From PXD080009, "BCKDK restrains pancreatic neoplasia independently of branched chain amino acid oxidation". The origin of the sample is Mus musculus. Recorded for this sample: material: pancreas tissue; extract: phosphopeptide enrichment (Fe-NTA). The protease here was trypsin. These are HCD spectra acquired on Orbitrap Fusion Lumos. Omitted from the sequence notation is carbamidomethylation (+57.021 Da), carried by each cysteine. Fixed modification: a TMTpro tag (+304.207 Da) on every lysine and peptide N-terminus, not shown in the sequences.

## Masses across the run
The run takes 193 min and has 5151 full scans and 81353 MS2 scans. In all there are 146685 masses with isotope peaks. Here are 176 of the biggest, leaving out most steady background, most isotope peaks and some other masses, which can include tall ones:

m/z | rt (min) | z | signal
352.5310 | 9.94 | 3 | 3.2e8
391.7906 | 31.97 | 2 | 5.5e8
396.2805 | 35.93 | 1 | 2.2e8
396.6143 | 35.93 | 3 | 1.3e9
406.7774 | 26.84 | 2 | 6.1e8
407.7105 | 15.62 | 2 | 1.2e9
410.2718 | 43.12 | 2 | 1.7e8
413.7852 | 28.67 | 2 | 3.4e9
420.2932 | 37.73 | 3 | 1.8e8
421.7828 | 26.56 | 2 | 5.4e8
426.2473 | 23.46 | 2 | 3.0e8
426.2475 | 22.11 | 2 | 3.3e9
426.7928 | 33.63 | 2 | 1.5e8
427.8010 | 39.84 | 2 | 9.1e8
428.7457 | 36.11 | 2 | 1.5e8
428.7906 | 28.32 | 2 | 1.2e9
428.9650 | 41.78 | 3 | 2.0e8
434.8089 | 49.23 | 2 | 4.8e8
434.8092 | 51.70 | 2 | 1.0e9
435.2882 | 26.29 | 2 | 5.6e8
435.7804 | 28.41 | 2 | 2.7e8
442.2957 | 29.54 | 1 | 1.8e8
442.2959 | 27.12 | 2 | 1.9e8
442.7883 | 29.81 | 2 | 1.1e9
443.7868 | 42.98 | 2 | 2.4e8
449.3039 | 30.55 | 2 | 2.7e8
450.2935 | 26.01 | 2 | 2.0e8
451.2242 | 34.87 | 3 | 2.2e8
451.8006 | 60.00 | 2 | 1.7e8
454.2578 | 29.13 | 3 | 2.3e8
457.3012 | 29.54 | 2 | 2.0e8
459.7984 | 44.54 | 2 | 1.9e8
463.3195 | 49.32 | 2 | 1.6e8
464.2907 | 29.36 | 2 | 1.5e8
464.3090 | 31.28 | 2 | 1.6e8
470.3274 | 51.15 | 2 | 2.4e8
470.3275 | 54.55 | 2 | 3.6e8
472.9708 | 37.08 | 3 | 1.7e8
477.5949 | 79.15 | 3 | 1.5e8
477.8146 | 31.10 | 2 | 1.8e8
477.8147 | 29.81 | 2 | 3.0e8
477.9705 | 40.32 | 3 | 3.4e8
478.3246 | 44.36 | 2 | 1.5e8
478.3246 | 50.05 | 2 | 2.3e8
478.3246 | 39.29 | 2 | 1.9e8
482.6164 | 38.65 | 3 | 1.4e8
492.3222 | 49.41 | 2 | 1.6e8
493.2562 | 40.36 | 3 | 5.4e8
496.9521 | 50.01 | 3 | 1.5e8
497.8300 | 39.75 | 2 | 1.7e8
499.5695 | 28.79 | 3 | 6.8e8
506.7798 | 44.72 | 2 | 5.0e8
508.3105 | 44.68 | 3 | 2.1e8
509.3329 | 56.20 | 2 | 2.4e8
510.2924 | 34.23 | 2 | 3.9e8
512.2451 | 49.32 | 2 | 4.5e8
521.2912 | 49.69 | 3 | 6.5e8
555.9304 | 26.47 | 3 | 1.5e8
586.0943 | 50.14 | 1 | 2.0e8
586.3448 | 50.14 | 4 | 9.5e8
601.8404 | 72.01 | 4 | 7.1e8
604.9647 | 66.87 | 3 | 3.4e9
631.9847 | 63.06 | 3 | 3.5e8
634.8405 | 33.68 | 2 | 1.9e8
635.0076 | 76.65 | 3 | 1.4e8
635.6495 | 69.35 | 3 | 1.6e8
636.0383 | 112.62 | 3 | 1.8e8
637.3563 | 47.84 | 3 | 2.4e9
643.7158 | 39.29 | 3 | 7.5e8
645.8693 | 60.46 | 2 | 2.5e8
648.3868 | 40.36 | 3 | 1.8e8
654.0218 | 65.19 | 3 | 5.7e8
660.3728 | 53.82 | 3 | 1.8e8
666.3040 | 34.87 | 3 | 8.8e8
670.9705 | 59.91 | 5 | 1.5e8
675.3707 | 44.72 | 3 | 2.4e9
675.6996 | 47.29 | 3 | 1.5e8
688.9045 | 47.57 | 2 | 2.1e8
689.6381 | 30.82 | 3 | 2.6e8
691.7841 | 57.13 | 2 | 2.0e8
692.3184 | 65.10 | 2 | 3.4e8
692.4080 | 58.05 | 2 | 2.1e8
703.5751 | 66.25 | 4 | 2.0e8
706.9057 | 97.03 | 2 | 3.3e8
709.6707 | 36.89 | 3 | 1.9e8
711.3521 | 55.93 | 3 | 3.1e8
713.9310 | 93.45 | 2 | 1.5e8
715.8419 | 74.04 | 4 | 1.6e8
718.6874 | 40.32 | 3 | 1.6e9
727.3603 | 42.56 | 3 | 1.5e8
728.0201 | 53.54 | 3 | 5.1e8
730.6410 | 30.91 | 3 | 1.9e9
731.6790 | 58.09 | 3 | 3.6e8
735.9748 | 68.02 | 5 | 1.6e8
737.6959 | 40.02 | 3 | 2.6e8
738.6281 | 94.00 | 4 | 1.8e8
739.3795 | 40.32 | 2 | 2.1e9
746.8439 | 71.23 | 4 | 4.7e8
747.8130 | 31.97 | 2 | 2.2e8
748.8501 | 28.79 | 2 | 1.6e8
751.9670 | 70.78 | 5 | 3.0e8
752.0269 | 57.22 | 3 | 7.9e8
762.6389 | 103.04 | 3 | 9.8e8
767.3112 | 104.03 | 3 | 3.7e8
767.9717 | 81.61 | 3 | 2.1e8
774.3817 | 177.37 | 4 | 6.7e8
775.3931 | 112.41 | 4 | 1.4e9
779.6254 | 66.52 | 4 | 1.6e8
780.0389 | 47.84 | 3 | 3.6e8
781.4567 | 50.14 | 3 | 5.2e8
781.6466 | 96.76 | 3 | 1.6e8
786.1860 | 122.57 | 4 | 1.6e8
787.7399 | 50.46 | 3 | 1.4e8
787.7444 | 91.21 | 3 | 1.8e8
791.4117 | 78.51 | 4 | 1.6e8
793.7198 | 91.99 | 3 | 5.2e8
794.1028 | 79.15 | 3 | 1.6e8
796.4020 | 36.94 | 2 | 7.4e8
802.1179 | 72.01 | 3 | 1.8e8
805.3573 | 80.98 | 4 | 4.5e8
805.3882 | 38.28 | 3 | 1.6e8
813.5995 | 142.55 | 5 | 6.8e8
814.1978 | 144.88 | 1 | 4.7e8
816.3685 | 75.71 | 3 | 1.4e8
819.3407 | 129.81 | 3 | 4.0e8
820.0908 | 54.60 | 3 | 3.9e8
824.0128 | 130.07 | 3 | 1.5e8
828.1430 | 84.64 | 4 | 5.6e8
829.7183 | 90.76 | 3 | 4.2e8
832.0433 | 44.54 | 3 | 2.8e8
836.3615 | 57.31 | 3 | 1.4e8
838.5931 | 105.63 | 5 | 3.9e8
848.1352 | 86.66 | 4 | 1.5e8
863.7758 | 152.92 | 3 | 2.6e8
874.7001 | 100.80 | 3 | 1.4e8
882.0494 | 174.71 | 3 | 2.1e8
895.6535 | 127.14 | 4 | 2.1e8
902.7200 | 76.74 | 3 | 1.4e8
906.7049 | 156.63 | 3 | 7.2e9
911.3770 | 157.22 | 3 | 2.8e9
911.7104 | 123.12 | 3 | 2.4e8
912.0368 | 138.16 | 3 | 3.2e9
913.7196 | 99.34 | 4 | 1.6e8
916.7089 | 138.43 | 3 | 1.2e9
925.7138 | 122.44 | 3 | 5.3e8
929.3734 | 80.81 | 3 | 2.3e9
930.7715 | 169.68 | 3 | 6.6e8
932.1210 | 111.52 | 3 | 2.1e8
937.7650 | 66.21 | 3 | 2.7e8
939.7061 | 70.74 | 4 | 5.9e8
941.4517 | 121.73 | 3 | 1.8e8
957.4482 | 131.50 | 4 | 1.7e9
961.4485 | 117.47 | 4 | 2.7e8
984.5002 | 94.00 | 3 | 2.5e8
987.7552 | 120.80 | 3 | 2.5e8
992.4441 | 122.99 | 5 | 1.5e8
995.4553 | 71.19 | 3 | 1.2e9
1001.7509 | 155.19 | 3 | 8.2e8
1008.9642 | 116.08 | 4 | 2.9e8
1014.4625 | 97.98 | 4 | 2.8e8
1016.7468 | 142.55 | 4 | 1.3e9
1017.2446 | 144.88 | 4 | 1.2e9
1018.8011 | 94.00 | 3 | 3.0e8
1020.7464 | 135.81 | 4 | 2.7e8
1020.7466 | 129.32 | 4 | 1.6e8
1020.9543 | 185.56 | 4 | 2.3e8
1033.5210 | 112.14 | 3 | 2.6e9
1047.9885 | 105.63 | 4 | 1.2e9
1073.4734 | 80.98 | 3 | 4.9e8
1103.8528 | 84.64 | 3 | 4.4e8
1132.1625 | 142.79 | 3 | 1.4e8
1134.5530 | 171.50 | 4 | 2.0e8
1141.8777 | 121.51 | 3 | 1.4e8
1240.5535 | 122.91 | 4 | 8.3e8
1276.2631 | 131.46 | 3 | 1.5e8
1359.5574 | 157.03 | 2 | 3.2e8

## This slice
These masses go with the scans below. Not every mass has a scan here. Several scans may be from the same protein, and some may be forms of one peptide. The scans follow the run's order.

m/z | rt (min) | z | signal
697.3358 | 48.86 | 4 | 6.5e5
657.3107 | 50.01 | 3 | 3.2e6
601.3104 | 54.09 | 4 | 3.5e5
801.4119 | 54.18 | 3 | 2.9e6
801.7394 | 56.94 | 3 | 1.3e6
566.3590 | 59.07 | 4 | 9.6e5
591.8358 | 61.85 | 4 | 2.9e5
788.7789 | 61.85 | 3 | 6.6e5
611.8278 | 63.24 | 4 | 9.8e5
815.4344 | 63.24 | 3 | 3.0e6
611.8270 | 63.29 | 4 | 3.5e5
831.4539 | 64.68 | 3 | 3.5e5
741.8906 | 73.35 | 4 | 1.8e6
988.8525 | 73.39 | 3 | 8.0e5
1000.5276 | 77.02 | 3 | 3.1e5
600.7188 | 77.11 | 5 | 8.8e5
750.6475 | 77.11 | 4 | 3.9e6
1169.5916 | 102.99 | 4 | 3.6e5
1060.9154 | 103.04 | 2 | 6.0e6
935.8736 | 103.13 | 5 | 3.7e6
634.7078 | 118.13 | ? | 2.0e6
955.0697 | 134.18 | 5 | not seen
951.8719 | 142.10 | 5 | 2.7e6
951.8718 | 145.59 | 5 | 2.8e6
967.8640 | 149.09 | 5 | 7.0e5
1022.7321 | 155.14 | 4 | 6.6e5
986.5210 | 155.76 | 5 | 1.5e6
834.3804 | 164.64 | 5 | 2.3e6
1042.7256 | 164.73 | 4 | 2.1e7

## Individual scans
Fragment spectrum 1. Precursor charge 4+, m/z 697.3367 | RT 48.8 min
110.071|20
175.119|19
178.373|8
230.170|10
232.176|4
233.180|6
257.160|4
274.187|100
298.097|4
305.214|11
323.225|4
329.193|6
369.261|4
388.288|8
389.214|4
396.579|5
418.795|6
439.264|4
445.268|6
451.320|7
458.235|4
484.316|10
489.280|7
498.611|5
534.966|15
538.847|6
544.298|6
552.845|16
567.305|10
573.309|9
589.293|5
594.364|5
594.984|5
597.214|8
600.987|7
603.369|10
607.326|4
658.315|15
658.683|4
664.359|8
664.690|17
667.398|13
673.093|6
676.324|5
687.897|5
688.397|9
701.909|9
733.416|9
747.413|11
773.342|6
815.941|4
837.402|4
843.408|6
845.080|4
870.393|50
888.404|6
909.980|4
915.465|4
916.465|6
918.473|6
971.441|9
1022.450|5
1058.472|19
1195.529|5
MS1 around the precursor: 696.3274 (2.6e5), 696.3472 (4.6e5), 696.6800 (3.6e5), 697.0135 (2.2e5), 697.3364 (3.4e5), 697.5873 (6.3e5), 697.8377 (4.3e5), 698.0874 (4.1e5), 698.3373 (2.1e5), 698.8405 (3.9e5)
Suggested sequence: none found

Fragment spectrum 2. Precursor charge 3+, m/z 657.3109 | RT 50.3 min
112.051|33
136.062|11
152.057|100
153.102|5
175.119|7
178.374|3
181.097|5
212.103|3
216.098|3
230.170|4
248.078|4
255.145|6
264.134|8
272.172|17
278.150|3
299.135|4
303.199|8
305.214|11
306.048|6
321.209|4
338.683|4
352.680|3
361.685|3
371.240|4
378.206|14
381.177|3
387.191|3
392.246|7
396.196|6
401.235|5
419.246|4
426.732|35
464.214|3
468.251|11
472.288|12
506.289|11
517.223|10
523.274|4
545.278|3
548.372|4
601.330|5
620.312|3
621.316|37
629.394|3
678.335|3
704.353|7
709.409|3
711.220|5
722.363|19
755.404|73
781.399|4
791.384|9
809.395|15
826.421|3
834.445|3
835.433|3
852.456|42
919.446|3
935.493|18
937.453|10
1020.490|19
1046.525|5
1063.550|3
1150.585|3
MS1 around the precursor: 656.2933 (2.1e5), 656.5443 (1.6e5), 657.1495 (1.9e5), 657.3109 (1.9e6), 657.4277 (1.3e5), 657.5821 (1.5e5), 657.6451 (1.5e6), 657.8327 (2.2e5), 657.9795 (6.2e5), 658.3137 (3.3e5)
Suggested sequence: SNDTSQT(ph)PPGETVPR, 99%
Protein: Calpastatin (Cast, P51125)
Annotated peaks:
  175.119 y1
  272.172 y2
  371.240 y3
  472.288 y4
  601.330 y5
  755.404 y7
  378.206 y7++
  852.456 y8
  426.732 y8++
  392.246 b1
  506.289 b2
  621.316 b3
  722.363 b4
  809.395 b5
  937.453 b6
  255.145 y2-NH3
  834.445 y8-H2O
  835.433 y8-NH3
  935.493 y9-H3PO4
  468.251 y9-H3PO4++
  1063.550 y10-H3PO4
  1150.585 y11-H3PO4
  704.353 b4-H2O
  791.384 b5-H2O
  919.446 b6-H2O
  1020.490 b7-H3PO4
  781.399 a5
  216.098 internal-SQ
  381.177 internal-PPGE
  305.214 whole tag

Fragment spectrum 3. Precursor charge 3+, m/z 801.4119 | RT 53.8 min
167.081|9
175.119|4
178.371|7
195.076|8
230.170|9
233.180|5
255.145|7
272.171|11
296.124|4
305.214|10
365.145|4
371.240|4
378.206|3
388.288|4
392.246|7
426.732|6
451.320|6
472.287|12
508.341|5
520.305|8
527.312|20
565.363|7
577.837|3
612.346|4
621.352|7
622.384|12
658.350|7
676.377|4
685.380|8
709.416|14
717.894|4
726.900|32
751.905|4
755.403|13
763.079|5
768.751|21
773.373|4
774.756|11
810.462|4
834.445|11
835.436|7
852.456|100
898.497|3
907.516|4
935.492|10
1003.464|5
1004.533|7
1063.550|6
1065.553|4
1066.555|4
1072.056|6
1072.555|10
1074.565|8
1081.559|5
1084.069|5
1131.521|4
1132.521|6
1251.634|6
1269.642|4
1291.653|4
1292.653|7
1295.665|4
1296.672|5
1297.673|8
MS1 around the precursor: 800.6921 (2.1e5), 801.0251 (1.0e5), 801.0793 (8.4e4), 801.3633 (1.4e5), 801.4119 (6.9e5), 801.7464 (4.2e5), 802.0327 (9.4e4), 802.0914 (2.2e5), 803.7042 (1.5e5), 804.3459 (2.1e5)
Against scan 2, this peptide measures about 432.30 Da heavier. Recurring here: scan 2's y1, y2, y3, y4, y7, y7++, y8 and y8++.
Suggested sequence: KSNDTSQT(ph)PPGETVPR, 85%; alternatively KSNDTS(ph)QTPPGETVPR, 10%
Protein: Calpastatin (Cast, P51125)
Annotated peaks (first sequence):
  175.119 y1
  272.171 y2
  371.240 y3
  472.287 y4
  658.350 y6
  755.403 y7
  378.206 y7++
  852.456 y8
  426.732 y8++
  527.312 b4++
  577.837 b5++
  621.352 b6++
  685.380 b7++
  255.145 y2-NH3
  834.445 y8-H2O
  835.436 y8-NH3
  935.492 y9-H3PO4
  1063.550 y10-H3PO4
  1251.634 y12-H3PO4
  612.346 b6-H2O++
  676.377 b7-H2O++
  726.900 b8-H3PO4++
  768.751 p-H3PO4+++
  305.214 whole tag

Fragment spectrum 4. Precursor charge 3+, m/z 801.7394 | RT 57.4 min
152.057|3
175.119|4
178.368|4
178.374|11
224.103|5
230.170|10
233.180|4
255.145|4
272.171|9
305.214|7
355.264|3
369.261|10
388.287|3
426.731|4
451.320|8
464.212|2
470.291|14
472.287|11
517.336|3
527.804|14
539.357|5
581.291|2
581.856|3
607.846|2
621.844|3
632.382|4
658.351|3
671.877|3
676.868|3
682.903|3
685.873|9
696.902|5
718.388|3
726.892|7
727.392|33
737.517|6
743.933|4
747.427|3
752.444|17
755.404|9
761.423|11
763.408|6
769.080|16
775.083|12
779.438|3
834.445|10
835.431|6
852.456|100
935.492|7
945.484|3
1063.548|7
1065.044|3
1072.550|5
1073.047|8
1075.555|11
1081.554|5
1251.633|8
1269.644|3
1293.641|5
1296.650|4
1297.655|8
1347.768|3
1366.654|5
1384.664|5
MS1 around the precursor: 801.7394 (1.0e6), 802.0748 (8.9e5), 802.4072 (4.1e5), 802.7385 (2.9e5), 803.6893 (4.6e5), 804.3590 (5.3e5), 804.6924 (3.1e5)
Relative to scan 3, the neutral mass is about 0.98 Da heavier. The peaks in common include that scan's y1, y2, y4, y6, y7, y8 and y8++.
Suggested sequence: KS(ph)N(deam)DTSQTPPGETVPR, 90%
Protein: Calpastatin (Cast, P51125)
Annotated peaks:
  175.119 y1
  272.171 y2
  472.287 y4
  658.351 y6
  755.404 y7
  852.456 y8
  426.731 y8++
  1081.554 y10
  1269.644 y12
  1384.664 y13
  737.517 b1
  369.261 b1++
  255.145 y2-NH3
  834.445 y8-H2O
  835.431 y8-NH3
  935.492 y9-H2O
  1063.548 y10-H2O
  1251.633 y12-H2O
  1366.654 y13-H2O
  676.868 b7-H3PO4++
  727.392 b8-H3PO4++
  769.080 p-H3PO4+++
  581.291 internal-PPGETV
  305.214 whole tag

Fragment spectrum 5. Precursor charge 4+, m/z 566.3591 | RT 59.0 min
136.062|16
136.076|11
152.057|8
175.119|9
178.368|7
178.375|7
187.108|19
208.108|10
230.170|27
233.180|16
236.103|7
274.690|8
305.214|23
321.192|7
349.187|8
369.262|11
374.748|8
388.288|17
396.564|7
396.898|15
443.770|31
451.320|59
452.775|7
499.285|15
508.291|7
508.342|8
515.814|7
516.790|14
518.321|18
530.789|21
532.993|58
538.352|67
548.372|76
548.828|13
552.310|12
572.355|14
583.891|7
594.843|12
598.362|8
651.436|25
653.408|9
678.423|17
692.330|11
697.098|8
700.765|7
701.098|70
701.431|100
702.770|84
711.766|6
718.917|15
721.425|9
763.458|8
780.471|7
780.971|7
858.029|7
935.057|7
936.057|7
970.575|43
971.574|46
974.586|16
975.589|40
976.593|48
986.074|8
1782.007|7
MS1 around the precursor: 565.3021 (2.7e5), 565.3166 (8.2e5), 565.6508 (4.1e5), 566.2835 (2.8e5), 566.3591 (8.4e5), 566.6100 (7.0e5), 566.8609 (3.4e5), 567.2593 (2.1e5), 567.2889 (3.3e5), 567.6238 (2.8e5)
Suggested sequence: KTEEVSKPK, 99%
Protein: Calpastatin (Cast, P51125)
Annotated peaks:
  451.320 y1
  548.372 y2
  274.690 y2++
  583.891 y5++
  763.458 y8++
  369.262 b1++
  548.828 b4++
  598.362 b5++
  858.029 b7++
  572.355 b7+++
  305.214 whole tag

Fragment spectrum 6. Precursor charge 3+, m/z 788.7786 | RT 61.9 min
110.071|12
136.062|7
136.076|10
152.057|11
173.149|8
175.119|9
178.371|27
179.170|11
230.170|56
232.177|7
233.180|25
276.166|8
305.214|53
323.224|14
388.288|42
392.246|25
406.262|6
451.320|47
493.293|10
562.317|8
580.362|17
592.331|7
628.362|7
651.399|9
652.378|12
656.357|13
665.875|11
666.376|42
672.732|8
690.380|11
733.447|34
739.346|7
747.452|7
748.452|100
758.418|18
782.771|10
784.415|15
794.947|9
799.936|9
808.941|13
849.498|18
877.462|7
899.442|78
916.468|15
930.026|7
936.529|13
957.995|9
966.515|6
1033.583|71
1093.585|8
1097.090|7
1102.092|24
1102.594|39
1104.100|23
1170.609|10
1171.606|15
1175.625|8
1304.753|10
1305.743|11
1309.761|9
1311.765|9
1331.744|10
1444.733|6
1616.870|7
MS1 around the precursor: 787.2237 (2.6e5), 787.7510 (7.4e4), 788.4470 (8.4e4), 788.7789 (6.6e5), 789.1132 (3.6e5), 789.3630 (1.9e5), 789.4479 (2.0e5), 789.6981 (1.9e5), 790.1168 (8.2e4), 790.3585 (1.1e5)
Suggested sequence: STYQDKPSTPAEK, 99%
Protein: Calpastatin (Cast, P51125)
Annotated peaks:
  451.320 y1
  580.362 y2
  651.399 y3
  748.452 y4
  849.498 y5
  936.529 y6
  1033.583 y7
  733.447 y8++
  392.246 b1
  493.293 b2
  656.357 b3
  784.415 b4
  899.442 b5
  1331.744 b6
  666.376 b6++
  758.418 b8++
  1616.870 b9
  808.941 b9++
  799.936 b9-H2O++
  628.362 a3
  782.771 p-H2O+++
  136.076 imm. Y
  305.214 whole tag

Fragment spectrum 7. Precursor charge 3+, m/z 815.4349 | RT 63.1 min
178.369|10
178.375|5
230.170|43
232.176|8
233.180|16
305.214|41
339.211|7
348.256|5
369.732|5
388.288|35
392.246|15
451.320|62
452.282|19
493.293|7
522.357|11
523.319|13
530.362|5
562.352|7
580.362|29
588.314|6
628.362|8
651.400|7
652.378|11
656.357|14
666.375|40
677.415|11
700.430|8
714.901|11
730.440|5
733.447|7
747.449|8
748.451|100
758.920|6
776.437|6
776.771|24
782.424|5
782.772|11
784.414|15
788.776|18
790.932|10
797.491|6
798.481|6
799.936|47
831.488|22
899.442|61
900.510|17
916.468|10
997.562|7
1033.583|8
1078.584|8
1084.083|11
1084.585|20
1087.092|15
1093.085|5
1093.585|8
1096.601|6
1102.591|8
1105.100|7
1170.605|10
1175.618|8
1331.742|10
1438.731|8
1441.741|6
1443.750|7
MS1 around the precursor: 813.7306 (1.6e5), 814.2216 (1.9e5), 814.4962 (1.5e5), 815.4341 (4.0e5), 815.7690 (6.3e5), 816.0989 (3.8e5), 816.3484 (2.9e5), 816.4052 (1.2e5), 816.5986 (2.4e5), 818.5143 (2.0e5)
Compared with scan 6, the neutral mass is about 79.97 Da heavier. The peaks in common include that scan's b4, b5, b6, b6++, y1, y2, y3 and y4.
Suggested sequence: STYQDKPST(ph)PAEK, 90%; alternatively STYQDKPS(ph)TPAEK, 10%
Protein: Calpastatin (Cast, P51125)
Annotated peaks (first sequence):
  451.320 y1
  580.362 y2
  651.400 y3
  748.451 y4
  392.246 b1
  493.293 b2
  656.357 b3
  784.414 b4
  899.442 b5
  1331.742 b6
  666.375 b6++
  714.901 b7++
  562.352 y2-H2O
  730.440 y4-H2O
  831.488 y5-H3PO4
  799.936 b9-H3PO4++
  628.362 a3
  782.772 p-H3PO4+++
  530.362 internal-KP
  305.214 whole tag

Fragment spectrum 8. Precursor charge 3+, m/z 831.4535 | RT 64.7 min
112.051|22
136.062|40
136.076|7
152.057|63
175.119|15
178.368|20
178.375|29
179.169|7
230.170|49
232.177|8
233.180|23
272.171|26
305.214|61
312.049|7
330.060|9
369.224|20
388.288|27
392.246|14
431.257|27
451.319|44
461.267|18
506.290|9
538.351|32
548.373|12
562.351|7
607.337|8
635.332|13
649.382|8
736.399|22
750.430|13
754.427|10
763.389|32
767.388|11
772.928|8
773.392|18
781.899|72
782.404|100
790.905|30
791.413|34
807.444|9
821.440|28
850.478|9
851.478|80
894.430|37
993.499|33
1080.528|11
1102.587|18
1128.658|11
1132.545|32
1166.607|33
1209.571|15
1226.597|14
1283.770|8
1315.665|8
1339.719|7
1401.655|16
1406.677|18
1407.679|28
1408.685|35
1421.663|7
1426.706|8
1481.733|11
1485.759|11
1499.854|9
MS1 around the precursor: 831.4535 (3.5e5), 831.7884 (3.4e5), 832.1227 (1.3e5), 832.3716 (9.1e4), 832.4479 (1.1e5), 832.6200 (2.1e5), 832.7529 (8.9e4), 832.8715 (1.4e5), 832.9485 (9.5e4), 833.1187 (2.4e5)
Suggested sequence: SNEQMVSEKPSESK, 99%
Protein: Calpastatin (Cast, P51125)
Annotated peaks:
  451.319 y1
  538.351 y2
  754.427 y4
  851.478 y5
  1283.770 y6
  1499.854 y8
  750.430 y8++
  392.246 b1
  506.290 b2
  635.332 b3
  763.389 b4
  894.430 b5
  993.499 b6
  1080.528 b7
  1209.571 b8
  821.440 b9++
  649.382 y3-H2O
  607.337 a3
  305.214 whole tag

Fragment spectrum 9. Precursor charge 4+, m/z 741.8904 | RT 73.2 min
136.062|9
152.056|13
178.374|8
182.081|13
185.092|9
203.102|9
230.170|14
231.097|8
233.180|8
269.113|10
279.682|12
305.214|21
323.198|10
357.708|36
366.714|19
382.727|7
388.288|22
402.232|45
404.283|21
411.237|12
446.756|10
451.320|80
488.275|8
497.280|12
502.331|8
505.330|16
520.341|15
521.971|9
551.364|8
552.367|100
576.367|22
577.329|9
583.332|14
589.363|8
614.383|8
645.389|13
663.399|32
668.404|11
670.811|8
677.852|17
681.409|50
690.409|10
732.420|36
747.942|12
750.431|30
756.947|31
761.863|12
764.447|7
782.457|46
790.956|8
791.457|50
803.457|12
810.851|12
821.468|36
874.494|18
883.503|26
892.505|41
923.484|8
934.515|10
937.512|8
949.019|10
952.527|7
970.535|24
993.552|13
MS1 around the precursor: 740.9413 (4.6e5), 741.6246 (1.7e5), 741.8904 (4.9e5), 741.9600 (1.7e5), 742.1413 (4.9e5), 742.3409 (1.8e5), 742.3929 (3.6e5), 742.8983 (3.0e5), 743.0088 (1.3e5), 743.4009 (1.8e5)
Suggested sequence: VTASSAATSKS(ph)PSMSTTETK, 90%; alternatively VTASSAATS(ph)KSPSMSTTETK, 5%
Protein: Calpastatin (Cast, P51125)
Annotated peaks (first sequence):
  451.320 y1
  552.367 y2
  681.409 y3
  782.457 y4
  883.503 y5
  970.535 y6
  404.283 b1
  505.330 b2
  576.367 b3
  663.399 b4
  750.431 b5
  821.468 b6
  892.505 b7
  993.552 b8
  756.947 b10++
  764.447 y4-H2O
  382.727 y4-H2O++
  952.527 y6-H2O
  677.852 y10-H3PO4++
  937.512 y12-H3PO4++
  645.389 b4-H2O
  732.420 b5-H2O
  803.457 b6-H2O
  874.494 b7-H2O
  747.942 b10-H2O++
  791.457 b11-H3PO4++
  923.484 b13-H2O++
  949.019 b14-H3PO4++
  185.092 internal-PS
  203.102 internal-TT
  231.097 internal-TE
  502.331 internal-SK-H2O
  520.341 internal-SK
  305.214 whole tag

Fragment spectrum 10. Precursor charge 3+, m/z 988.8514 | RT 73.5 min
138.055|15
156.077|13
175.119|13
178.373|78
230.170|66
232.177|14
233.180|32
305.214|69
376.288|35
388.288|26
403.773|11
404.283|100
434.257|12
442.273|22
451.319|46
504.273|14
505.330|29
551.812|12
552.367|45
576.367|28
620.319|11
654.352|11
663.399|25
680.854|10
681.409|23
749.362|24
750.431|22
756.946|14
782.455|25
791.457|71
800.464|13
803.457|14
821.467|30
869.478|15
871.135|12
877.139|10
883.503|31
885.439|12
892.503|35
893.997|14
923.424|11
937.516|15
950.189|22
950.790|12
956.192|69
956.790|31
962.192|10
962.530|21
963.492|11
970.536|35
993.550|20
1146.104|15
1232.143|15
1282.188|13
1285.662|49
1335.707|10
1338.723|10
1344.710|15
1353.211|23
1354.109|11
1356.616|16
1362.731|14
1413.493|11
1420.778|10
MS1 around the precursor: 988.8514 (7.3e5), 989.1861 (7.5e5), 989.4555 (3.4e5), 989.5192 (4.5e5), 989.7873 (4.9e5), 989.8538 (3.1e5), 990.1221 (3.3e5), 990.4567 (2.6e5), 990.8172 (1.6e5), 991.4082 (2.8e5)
The same neutral mass as scan 9, in a different charge state and at about the same time. Recurring here: scan 9's b8, b10++, y1, y2, y3, y4, y5 and y6.
Suggested sequence: VTASSAATSKS(ph)PSMSTTETK, 99%
Protein: Calpastatin (Cast, P51125)
Annotated peaks:
  451.319 y1
  552.367 y2
  681.409 y3
  782.455 y4
  883.503 y5
  970.536 y6
  1285.662 y9
  404.283 b1
  505.330 b2
  576.367 b3
  663.399 b4
  750.431 b5
  821.467 b6
  892.503 b7
  993.550 b8
  756.946 b10++
  893.997 y11-H3PO4++
  937.516 y12-H3PO4++
  1146.104 y17-H3PO4++
  1232.143 y19-H3PO4++
  803.457 b6-H2O
  791.457 b11-H3PO4++
  376.288 a1
  956.192 p-H3PO4+++
  305.214 whole tag

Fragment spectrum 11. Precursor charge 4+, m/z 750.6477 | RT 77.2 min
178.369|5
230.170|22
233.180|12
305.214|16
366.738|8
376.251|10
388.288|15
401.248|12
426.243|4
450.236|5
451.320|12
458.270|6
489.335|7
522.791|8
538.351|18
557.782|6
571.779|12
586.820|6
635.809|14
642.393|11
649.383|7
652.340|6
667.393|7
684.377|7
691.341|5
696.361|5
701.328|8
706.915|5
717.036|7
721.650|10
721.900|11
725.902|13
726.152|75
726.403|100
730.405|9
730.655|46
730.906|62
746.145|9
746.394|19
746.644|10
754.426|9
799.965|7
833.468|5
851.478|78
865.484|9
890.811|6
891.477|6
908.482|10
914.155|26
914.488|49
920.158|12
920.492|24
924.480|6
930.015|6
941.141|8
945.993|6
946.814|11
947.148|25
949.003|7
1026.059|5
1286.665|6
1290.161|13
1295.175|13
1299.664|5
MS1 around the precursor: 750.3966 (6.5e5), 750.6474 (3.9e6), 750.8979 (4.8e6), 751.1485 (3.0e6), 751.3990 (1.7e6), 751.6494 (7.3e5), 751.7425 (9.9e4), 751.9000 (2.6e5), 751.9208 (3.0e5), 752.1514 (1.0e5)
Against scan 8, this peptide measures about 507.22 Da heavier. The peaks in common include scan 8's y1, y2, y4 and y5.
Suggested sequence: ALSRS(ph)NEQMVSEKPSESK, 85%; alternatively ALS(ph)RSNEQMVSEKPSESK, 15%
Protein: Calpastatin (Cast, P51125)
Annotated peaks (first sequence):
  451.320 y1
  538.351 y2
  667.393 y3
  754.426 y4
  851.478 y5
  426.243 y5++
  642.393 y6++
  706.915 y7++
  799.965 y9++
  865.484 y10++
  376.251 b1
  489.335 b2
  366.738 b4++
  450.236 b5++
  571.779 b7++
  635.809 b8++
  701.328 b9++
  717.036 b13+++
  649.383 y3-H2O
  833.468 y5-H2O
  401.248 b5-H3PO4++
  458.270 b6-H3PO4++
  522.791 b7-H3PO4++
  586.820 b8-H3PO4++
  652.340 b9-H3PO4++
  1026.059 b13-H3PO4++
  726.152 p-H3PO4++++
  746.145 p-H2O++++
  746.394 p-NH3++++
  305.214 whole tag
  726.403 p-H3PO4++++ 13C
  746.644 p-NH3++++ 13C

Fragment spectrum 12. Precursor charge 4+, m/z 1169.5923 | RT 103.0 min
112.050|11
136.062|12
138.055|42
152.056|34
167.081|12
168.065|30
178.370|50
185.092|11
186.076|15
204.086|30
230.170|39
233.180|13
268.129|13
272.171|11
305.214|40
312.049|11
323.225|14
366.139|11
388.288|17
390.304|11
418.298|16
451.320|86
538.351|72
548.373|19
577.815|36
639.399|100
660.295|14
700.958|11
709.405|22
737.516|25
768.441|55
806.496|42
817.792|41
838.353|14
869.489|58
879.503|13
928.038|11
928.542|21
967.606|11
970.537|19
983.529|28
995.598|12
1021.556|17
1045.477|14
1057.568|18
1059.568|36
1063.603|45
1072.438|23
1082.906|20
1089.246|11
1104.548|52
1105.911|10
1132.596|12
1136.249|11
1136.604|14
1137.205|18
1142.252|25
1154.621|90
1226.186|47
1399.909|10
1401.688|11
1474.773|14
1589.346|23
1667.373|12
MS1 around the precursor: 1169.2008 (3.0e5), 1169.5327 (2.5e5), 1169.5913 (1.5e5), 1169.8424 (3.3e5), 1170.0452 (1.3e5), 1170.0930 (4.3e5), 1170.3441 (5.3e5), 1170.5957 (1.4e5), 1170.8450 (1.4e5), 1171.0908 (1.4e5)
Suggested sequence: KTEKPDQDRDPIDALS(ph)EDLDSCPSTTETSK, 90%; alternatively KTEKPDQDRDPIDALSEDLDS(ph)CPSTTETSK, 10%
Protein: Calpastatin (Cast, P51125)
Annotated peaks (first sequence):
  451.320 y1
  538.351 y2
  639.399 y3
  768.441 y4
  869.489 y5
  970.537 y6
  1057.568 y7
  1154.621 y8
  577.815 y8++
  1401.688 y10
  737.516 b1
  967.606 b3
  1399.909 b4
  806.496 b6++
  928.038 b8++
  1063.603 b10++
  709.405 b10+++
  1226.186 b13++
  817.792 b13+++
  1136.604 y8-H2O
  167.081 internal-PS-H2O
  185.092 internal-PS
  305.214 whole tag
  928.542 b8++ 13C

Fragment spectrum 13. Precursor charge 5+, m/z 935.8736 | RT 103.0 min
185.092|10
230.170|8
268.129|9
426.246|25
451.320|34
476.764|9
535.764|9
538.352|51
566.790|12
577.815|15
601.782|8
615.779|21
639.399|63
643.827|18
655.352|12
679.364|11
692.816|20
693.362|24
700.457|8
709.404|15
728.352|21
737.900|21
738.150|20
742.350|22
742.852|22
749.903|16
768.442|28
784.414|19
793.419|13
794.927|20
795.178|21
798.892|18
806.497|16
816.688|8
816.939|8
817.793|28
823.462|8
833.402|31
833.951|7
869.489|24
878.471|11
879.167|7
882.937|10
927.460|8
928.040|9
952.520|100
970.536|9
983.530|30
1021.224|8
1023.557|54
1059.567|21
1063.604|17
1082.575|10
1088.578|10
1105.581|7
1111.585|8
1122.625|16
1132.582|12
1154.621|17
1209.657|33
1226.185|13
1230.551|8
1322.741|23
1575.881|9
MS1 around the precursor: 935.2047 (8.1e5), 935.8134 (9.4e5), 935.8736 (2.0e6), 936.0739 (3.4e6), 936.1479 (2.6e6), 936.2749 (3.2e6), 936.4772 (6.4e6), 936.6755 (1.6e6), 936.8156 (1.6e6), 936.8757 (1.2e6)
Same neutral mass as scan 12, in a different charge state and at about the same time. The peaks in common include that scan's y1, y2, y3, y4, y5, y6, y8 and y8++.
Suggested sequence: KTEKPDQDRDPIDALS(ph)EDLDSCPSTTETSK, 50%; alternatively KTEKPDQDRDPIDALSEDLDS(ph)CPSTTETSK, 40%
Protein: Calpastatin (Cast, P51125)
Annotated peaks (first sequence):
  451.320 y1
  538.352 y2
  639.399 y3
  768.442 y4
  869.489 y5
  970.536 y6
  1154.621 y8
  577.815 y8++
  700.457 b4++
  806.497 b6++
  928.040 b8++
  1063.604 b10++
  709.404 b10+++
  1226.185 b13++
  817.793 b13+++
  879.167 b15+++
  426.246 y5-H2O++
  952.520 y6-H2O
  476.764 y6-H2O++
  185.092 internal-PS

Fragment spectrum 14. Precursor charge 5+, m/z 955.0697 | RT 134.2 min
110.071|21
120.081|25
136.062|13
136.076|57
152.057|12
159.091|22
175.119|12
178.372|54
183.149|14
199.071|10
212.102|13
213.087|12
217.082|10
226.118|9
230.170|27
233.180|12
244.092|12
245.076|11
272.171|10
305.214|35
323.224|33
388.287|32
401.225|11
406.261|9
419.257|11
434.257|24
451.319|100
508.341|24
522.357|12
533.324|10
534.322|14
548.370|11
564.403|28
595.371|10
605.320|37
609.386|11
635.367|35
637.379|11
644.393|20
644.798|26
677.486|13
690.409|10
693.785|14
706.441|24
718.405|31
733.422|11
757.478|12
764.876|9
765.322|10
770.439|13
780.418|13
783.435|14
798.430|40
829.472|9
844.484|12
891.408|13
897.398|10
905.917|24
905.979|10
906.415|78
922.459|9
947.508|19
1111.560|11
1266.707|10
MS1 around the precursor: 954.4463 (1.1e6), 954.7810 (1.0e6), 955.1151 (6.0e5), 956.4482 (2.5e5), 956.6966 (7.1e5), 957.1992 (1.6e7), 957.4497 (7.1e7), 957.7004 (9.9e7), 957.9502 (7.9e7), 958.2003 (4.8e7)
Suggested sequence: NEGITQPLPDSPKPM(ox)GTDQAIDALSSDFTCSS(ph)PTGK, 30%; alternatively NEGITQPLPDS(ph)PKPM(ox)GTDQAIDALSSDFTCSSPTGK, 10%; alternatively NEGITQPLPDSPKPM(ox)GTDQAIDALSSDFTCS(ph)SPTGK, 5%
Protein: Calpastatin (Cast, P51125), if the peptide is right
Annotated peaks (first sequence):
  451.319 y1
  508.341 y2
  609.386 y3
  706.441 y4
  419.257 b1
  605.320 b3
  718.405 b4
  947.508 b6
  690.409 a4
  829.472 internal-PDSPK
  120.081 imm. F
  305.214 whole tag

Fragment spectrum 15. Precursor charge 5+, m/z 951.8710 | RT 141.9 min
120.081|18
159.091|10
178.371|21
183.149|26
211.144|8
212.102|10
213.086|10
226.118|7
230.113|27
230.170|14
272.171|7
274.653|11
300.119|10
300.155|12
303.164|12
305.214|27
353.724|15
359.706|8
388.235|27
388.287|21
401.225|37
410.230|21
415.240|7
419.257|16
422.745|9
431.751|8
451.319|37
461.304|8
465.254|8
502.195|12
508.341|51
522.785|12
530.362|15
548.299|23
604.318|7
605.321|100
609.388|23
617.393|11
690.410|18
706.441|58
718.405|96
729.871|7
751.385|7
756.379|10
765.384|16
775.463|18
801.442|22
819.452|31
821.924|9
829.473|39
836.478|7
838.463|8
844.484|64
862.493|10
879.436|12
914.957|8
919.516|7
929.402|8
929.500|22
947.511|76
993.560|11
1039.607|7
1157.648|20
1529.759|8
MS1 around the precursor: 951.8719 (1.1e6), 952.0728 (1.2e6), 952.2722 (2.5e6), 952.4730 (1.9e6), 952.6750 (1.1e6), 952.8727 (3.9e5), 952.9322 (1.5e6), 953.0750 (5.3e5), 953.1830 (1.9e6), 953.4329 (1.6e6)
Suggested sequence: NEGITQPLPDSPKPMGTDQAIDALSSDFTCSS(ph)PTGK, 90%
Protein: Calpastatin (Cast, P51125)
Annotated peaks:
  451.319 y1
  508.341 y2
  609.388 y3
  706.441 y4
  353.724 y4++
  419.257 b1
  548.299 b2
  605.321 b3
  718.405 b4
  819.452 b5
  947.511 b6
  1157.648 b8
  993.560 b13++
  775.463 y5-H3PO4
  388.235 y5-H3PO4++
  862.493 y6-H3PO4
  431.751 y6-H3PO4++
  801.442 b5-H2O
  929.500 b6-H2O
  690.410 a4
  919.516 a6
  183.149 internal-PL-CO
  211.144 internal-PL
  212.102 internal-TQ-H2O
  213.086 internal-PD
  226.118 internal-QP
  230.113 internal-TQ
  300.119 internal-PDS
  300.155 internal-EGI
  502.195 internal-PMGTD
  530.362 internal-PK
  617.393 internal-SPK
  829.473 internal-PDSPK
  120.081 imm. F
  305.214 whole tag

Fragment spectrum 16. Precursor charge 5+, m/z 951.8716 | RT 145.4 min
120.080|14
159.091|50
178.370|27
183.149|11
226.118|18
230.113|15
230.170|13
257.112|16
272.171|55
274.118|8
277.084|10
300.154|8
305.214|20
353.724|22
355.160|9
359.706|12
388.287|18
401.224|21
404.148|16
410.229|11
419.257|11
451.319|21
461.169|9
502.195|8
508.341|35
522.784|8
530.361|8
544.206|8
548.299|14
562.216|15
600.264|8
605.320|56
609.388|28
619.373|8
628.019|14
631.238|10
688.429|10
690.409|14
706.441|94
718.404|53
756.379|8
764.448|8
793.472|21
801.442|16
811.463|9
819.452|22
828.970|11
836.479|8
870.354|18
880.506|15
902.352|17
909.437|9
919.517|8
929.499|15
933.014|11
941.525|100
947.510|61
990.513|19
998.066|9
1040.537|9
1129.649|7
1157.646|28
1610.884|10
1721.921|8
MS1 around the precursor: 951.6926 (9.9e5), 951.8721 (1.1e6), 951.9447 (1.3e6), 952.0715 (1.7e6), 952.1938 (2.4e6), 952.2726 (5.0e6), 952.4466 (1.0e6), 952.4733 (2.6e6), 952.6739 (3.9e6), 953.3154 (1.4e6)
Same precursor as scan 15, but 3 min later. A modification may sit on another residue here, which would move the fragments between the two sites. The peaks in common include that scan's b5, b6, b8, y1, y2, y3, y4 and y4++.
Suggested sequence: NEGITQPLPDS(ph)PKPMGTDQAIDALSSDFTCSSPTGK, 60%; alternatively NEGITQPLPDSPKPMGTDQAIDALSS(ph)DFTCSSPTGK, 10%; alternatively NEGITQPLPDSPKPMGTDQAIDALS(ph)SDFTCSSPTGK, 10%; alternatively NEGITQPLPDSPKPMGTDQAIDALSSDFT(ph)CSSPTGK, 5%
Protein: Calpastatin (Cast, P51125)
Annotated peaks (first sequence):
  451.319 y1
  508.341 y2
  609.388 y3
  706.441 y4
  353.724 y4++
  793.472 y5
  880.506 y6
  1040.537 y7
  419.257 b1
  548.299 b2
  605.320 b3
  718.404 b4
  819.452 b5
  947.510 b6
  1157.646 b8
  688.429 y4-H2O
  801.442 b5-H2O
  929.499 b6-H2O
  690.409 a4
  919.517 a6
  1129.649 a8
  226.118 internal-QP
  230.113 internal-TQ
  300.154 internal-EGI
  502.195 internal-PMGTD
  530.361 internal-PK
  909.437 internal-PDS(ph)PK
  120.080 imm. F
  305.214 whole tag

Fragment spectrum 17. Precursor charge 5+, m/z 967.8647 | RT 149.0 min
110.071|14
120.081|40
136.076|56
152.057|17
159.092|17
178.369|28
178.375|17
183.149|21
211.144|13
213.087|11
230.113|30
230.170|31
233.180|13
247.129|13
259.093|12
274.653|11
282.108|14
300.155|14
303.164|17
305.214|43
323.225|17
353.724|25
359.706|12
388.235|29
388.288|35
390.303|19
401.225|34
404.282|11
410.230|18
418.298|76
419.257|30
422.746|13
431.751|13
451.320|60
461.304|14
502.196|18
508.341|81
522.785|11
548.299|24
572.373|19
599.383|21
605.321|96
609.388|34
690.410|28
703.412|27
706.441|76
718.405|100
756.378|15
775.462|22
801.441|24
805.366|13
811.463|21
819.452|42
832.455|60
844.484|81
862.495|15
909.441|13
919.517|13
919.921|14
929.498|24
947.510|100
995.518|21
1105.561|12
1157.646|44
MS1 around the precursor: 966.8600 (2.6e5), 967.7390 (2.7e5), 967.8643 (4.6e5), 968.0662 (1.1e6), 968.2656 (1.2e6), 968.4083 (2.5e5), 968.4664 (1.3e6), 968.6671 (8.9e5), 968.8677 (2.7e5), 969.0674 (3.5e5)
Against scan 15, the neutral mass is about 79.97 Da heavier. Shared peaks include scan 15's b5, b6, b8, y1, y2, y3, y4 and y4++.
Suggested sequence: NEGITQPLPDS(ph)PKPMGTDQAIDALSSDFTCSS(ph)PTGK, 50%; alternatively NEGITQPLPDSPKPMGTDQAIDALSS(ph)DFTCSS(ph)PTGK, 10%; alternatively NEGITQPLPDSPKPMGTDQAIDALS(ph)SDFTCSS(ph)PTGK, 10%; alternatively NEGITQPLPDSPKPMGTDQAIDALSSDFT(ph)CSS(ph)PTGK, 5%
Protein: Calpastatin (Cast, P51125)
Annotated peaks (first sequence):
  451.320 y1
  508.341 y2
  609.388 y3
  706.441 y4
  353.724 y4++
  419.257 b1
  548.299 b2
  605.321 b3
  718.405 b4
  819.452 b5
  947.510 b6
  1157.646 b8
  775.462 y5-H3PO4
  388.235 y5-H3PO4++
  862.495 y6-H3PO4
  431.751 y6-H3PO4++
  801.441 b5-H2O
  929.498 b6-H2O
  690.410 a4
  919.517 a6
  183.149 internal-PL-CO
  211.144 internal-PL
  213.087 internal-PD
  230.113 internal-TQ
  300.155 internal-EGI
  502.196 internal-PMGTD
  909.441 internal-PDS(ph)PK
  120.081 imm. F
  305.214 whole tag

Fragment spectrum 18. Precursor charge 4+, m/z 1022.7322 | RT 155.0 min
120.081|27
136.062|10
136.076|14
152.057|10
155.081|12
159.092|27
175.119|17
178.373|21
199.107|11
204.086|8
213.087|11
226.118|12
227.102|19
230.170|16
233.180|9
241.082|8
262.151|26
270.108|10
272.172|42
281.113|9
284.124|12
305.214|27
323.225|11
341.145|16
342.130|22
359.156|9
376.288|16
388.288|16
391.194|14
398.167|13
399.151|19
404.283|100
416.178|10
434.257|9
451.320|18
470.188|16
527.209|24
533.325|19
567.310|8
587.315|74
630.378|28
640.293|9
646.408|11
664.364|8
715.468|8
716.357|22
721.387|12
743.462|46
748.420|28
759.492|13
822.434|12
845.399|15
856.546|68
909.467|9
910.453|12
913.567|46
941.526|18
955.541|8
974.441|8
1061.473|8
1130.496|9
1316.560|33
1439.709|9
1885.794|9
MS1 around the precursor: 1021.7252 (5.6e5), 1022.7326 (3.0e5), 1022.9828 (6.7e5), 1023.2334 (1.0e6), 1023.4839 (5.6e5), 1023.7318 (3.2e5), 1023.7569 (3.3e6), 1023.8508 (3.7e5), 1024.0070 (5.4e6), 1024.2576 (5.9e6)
Suggested sequence: VPELLGPEDQLVLGPDQPEDEVGES(ph)SEEEPVESR, 85%
Protein: Caveolae-associated protein 3 (Cavin3, Q91VJ2)
Annotated peaks:
  175.119 y1
  262.151 y2
  391.194 y3
  587.315 y5
  716.357 y6
  845.399 y7
  974.441 y8
  1061.473 y9
  404.283 b1
  630.378 b3
  743.462 b4
  856.546 b5
  913.567 b6
  1130.496 y10-H3PO4
  1316.560 y12-H3PO4
  1885.794 y17-H3PO4
  376.288 a1
  715.468 a4
  155.081 internal-GP
  199.107 internal-PE-CO
  213.087 internal-PD
  226.118 internal-QP
  227.102 internal-PE
  270.108 internal-GPD
  284.124 internal-GPE
  341.145 internal-PDQ
  342.130 internal-PED
  398.167 internal-GPDQ
  399.151 internal-GPED
  470.188 internal-PEDQ
  305.214 whole tag

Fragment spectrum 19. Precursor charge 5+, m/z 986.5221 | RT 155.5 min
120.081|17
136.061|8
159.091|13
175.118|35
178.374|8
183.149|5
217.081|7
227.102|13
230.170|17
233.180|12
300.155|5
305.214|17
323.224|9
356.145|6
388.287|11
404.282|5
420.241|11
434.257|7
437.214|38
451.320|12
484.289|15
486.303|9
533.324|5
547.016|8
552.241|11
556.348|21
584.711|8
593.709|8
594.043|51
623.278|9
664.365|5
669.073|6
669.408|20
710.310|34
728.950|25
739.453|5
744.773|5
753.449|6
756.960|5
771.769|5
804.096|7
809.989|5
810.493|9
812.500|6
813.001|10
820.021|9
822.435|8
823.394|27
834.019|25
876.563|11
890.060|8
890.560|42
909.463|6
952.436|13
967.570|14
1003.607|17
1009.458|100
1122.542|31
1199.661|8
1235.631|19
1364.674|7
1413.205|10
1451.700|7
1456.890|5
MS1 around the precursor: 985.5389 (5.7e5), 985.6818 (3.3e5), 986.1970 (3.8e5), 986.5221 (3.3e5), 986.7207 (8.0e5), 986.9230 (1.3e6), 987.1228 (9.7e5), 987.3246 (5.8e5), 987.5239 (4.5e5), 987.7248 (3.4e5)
Suggested sequence: DKDGKPLLPEPEETSKSLS(ph)ESELIGELSADFDR, 30%; alternatively DKDGKPLLPEPEETSKS(ph)LSESELIGELSADFDR, 30%; alternatively DKDGKPLLPEPEETS(ph)KSLSESELIGELSADFDR, 25%; alternatively DKDGKPLLPEPEET(ph)SKSLSESELIGELSADFDR, 10%
Protein: Calpastatin (Cast, P51125)
Annotated peaks (first sequence):
  175.118 y1
  437.214 y3
  552.241 y4
  623.278 y5
  710.310 y6
  823.394 y7
  952.436 y8
  1009.458 y9
  1122.542 y10
  1235.631 y11
  1364.674 y12
  1451.700 y13
  420.241 b1
  967.570 b3
  484.289 b3++
  1456.890 b5
  728.950 b5++
  486.303 b5+++
  834.019 b7++
  556.348 b7+++
  890.560 b8++
  594.043 b8+++
  1003.607 b10++
  669.408 b10+++
  744.773 b12+++
  1413.205 y23-H3PO4++
  217.081 internal-ES
  227.102 internal-PE
  300.155 internal-IGE
  356.145 internal-EPE
  120.081 imm. F
  305.214 whole tag

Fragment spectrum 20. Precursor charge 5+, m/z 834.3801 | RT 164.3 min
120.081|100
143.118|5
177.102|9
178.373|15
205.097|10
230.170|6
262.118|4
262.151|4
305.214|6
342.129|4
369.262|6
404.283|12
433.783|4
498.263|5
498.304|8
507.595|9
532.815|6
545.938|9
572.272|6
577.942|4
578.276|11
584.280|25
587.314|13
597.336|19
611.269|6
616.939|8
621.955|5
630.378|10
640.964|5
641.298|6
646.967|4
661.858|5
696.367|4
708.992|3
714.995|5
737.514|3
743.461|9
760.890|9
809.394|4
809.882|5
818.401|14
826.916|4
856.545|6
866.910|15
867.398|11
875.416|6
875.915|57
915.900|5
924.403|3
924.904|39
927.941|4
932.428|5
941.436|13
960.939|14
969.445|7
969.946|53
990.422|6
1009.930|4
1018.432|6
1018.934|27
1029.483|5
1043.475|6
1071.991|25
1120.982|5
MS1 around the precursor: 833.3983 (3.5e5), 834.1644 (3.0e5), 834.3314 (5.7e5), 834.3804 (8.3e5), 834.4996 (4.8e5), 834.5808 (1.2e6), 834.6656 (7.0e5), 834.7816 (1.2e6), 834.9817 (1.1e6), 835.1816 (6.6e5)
Against scan 18, the neutral mass is about 79.96 Da heavier. Shared peaks include scan 18's b1, b3, b4, b5, y2 and y5.
Suggested sequence: VPELLGPEDQLVLGPDQPEDEVGES(ph)S(ph)EEEPVESR, 60%
Protein: Caveolae-associated protein 3 (Cavin3, Q91VJ2), if the peptide is right
Annotated peaks:
  262.151 y2
  587.314 y5
  404.283 b1
  630.378 b3
  743.461 b4
  856.545 b5
  305.214 whole tag

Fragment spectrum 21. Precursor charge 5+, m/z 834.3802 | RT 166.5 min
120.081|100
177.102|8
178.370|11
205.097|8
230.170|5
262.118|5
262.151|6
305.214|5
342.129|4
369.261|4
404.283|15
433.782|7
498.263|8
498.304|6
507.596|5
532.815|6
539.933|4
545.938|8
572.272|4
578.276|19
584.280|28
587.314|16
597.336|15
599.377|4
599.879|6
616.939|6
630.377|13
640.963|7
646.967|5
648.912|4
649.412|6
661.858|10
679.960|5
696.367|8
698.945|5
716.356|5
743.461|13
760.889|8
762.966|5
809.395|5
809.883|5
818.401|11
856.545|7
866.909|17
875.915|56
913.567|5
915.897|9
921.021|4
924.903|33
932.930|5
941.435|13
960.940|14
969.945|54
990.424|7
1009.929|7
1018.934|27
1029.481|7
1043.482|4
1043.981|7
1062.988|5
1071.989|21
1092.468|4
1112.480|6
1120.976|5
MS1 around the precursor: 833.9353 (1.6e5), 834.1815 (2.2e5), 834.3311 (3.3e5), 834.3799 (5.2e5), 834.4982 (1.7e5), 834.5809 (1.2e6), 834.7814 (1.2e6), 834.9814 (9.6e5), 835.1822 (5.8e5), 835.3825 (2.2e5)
Against scan 18, this peptide measures about 79.96 Da heavier. Recurring here: scan 18's b1, b3, b4, b5, b6, y2, y5 and y6.
Suggested sequence: VPELLGPEDQLVLGPDQPEDEVGES(ph)S(ph)EEEPVESR, 90%
Protein: Caveolae-associated protein 3 (Cavin3, Q91VJ2)
Annotated peaks:
  262.151 y2
  587.314 y5
  716.356 y6
  404.283 b1
  630.377 b3
  743.461 b4
  856.545 b5
  913.567 b6
  305.214 whole tag

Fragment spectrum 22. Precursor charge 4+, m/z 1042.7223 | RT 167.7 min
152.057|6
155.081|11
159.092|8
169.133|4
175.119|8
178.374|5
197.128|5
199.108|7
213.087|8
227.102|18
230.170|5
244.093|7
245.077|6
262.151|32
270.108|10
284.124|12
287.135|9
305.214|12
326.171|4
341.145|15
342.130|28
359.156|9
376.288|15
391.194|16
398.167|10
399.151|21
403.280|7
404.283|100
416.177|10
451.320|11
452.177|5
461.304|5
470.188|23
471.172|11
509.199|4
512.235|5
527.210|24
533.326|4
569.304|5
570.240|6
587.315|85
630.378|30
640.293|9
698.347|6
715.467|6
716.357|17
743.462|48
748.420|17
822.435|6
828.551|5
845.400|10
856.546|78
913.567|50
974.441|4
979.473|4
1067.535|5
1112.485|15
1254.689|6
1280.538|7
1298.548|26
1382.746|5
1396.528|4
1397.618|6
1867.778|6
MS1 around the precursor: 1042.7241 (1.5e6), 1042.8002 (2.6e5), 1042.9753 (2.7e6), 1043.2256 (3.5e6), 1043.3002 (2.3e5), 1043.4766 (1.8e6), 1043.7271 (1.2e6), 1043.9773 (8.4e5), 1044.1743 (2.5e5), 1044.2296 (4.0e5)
The same neutral mass as scan 21, at another charge. Recurring here: scan 21's b1, b3, b4, b5, b6, y2, y5 and y6.
Suggested sequence: VPELLGPEDQLVLGPDQPEDEVGES(ph)S(ph)EEEPVESR, 90%
Protein: Caveolae-associated protein 3 (Cavin3, Q91VJ2)
Annotated peaks:
  175.119 y1
  262.151 y2
  391.194 y3
  587.315 y5
  716.357 y6
  845.400 y7
  974.441 y8
  404.283 b1
  630.378 b3
  743.462 b4
  856.546 b5
  913.567 b6
  1254.689 b9
  1382.746 b10
  569.304 y5-H2O
  698.347 y6-H2O
  1396.528 y12-H3PO4
  376.288 a1
  715.467 a4
  828.551 a5
  155.081 internal-GP
  169.133 internal-PV-CO
  197.128 internal-PV
  199.108 internal-PE-CO
  213.087 internal-PD
  227.102 internal-PE
  244.093 internal-DQ
  245.077 internal-ED
  270.108 internal-GPD
  284.124 internal-GPE
  326.171 internal-EPV
  341.145 internal-PDQ
  342.130 internal-PED
  398.167 internal-GPDQ
  399.151 internal-GPED
  470.188 internal-PEDQ
  471.172 internal-PEDE
  570.240 internal-PEDEV
  305.214 whole tag

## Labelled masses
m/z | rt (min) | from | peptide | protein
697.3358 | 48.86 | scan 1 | unlabelled | -
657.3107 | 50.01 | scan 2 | SNDTSQT(ph)PPGETVPR | Cast
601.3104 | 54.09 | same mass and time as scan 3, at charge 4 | KSNDTSQT(ph)PPGETVPR (site uncertain) | Cast
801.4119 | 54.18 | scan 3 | KSNDTSQT(ph)PPGETVPR (site uncertain) | Cast
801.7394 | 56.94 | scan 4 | KS(ph)N(deam)DTSQTPPGETVPR | Cast
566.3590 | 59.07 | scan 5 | KTEEVSKPK | Cast
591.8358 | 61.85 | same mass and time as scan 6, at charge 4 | STYQDKPSTPAEK | Cast
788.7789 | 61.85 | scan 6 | STYQDKPSTPAEK | Cast
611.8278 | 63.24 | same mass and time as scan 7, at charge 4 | STYQDKPST(ph)PAEK (site uncertain) | Cast
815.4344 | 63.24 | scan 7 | STYQDKPST(ph)PAEK (site uncertain) | Cast
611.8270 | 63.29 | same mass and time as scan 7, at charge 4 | STYQDKPST(ph)PAEK (site uncertain) | Cast
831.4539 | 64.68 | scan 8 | SNEQMVSEKPSESK | Cast
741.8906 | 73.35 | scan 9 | VTASSAATSKS(ph)PSMSTTETK (site uncertain) | Cast
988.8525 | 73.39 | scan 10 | VTASSAATSKS(ph)PSMSTTETK | Cast
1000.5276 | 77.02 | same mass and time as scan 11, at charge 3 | ALSRS(ph)NEQMVSEKPSESK (site uncertain) | Cast
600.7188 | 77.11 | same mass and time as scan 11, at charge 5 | ALSRS(ph)NEQMVSEKPSESK (site uncertain) | Cast
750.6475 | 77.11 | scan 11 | ALSRS(ph)NEQMVSEKPSESK (site uncertain) | Cast
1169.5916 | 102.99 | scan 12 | KTEKPDQDRDPIDALS(ph)EDLDSCPSTTETSK (site uncertain) | Cast
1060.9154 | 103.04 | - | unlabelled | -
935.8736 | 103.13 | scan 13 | KTEKPDQDRDPIDALS(ph)EDLDSCPSTTETSK (site uncertain) | Cast
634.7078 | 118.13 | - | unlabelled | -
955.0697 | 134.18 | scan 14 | NEGITQPLPDSPKPM(ox)GTDQAIDALSSDFTCSS(ph)PTGK (only a guess) | Cast, if the peptide is right
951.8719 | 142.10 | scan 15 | NEGITQPLPDSPKPMGTDQAIDALSSDFTCSS(ph)PTGK | Cast
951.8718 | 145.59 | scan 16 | NEGITQPLPDS(ph)PKPMGTDQAIDALSSDFTCSSPTGK (site uncertain) | Cast
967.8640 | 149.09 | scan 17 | NEGITQPLPDS(ph)PKPMGTDQAIDALSSDFTCSS(ph)PTGK (site uncertain) | Cast
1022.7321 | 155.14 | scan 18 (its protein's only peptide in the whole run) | VPELLGPEDQLVLGPDQPEDEVGES(ph)SEEEPVESR | Cavin3 (rests on one peptide)
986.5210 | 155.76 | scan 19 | DKDGKPLLPEPEETSKSLS(ph)ESELIGELSADFDR (site uncertain) | Cast
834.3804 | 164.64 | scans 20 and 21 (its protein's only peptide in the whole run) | VPELLGPEDQLVLGPDQPEDEVGES(ph)S(ph)EEEPVESR | Cavin3 (rests on one peptide)
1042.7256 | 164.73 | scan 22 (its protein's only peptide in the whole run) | VPELLGPEDQLVLGPDQPEDEVGES(ph)S(ph)EEEPVESR | Cavin3 (rests on one peptide)

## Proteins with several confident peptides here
- Scans 2, 3, 4, 5, 6, 7, 8, 9, 10, 11, 12, 13, 15, 16, 17 and 19: 10 peptides of Calpastatin (Cast, P51125). These scans cover residues 71-90, 161-178, 293-328, 426-487, 715-744 and 772-780 of its 788 residues. Scan 14 may belong here too.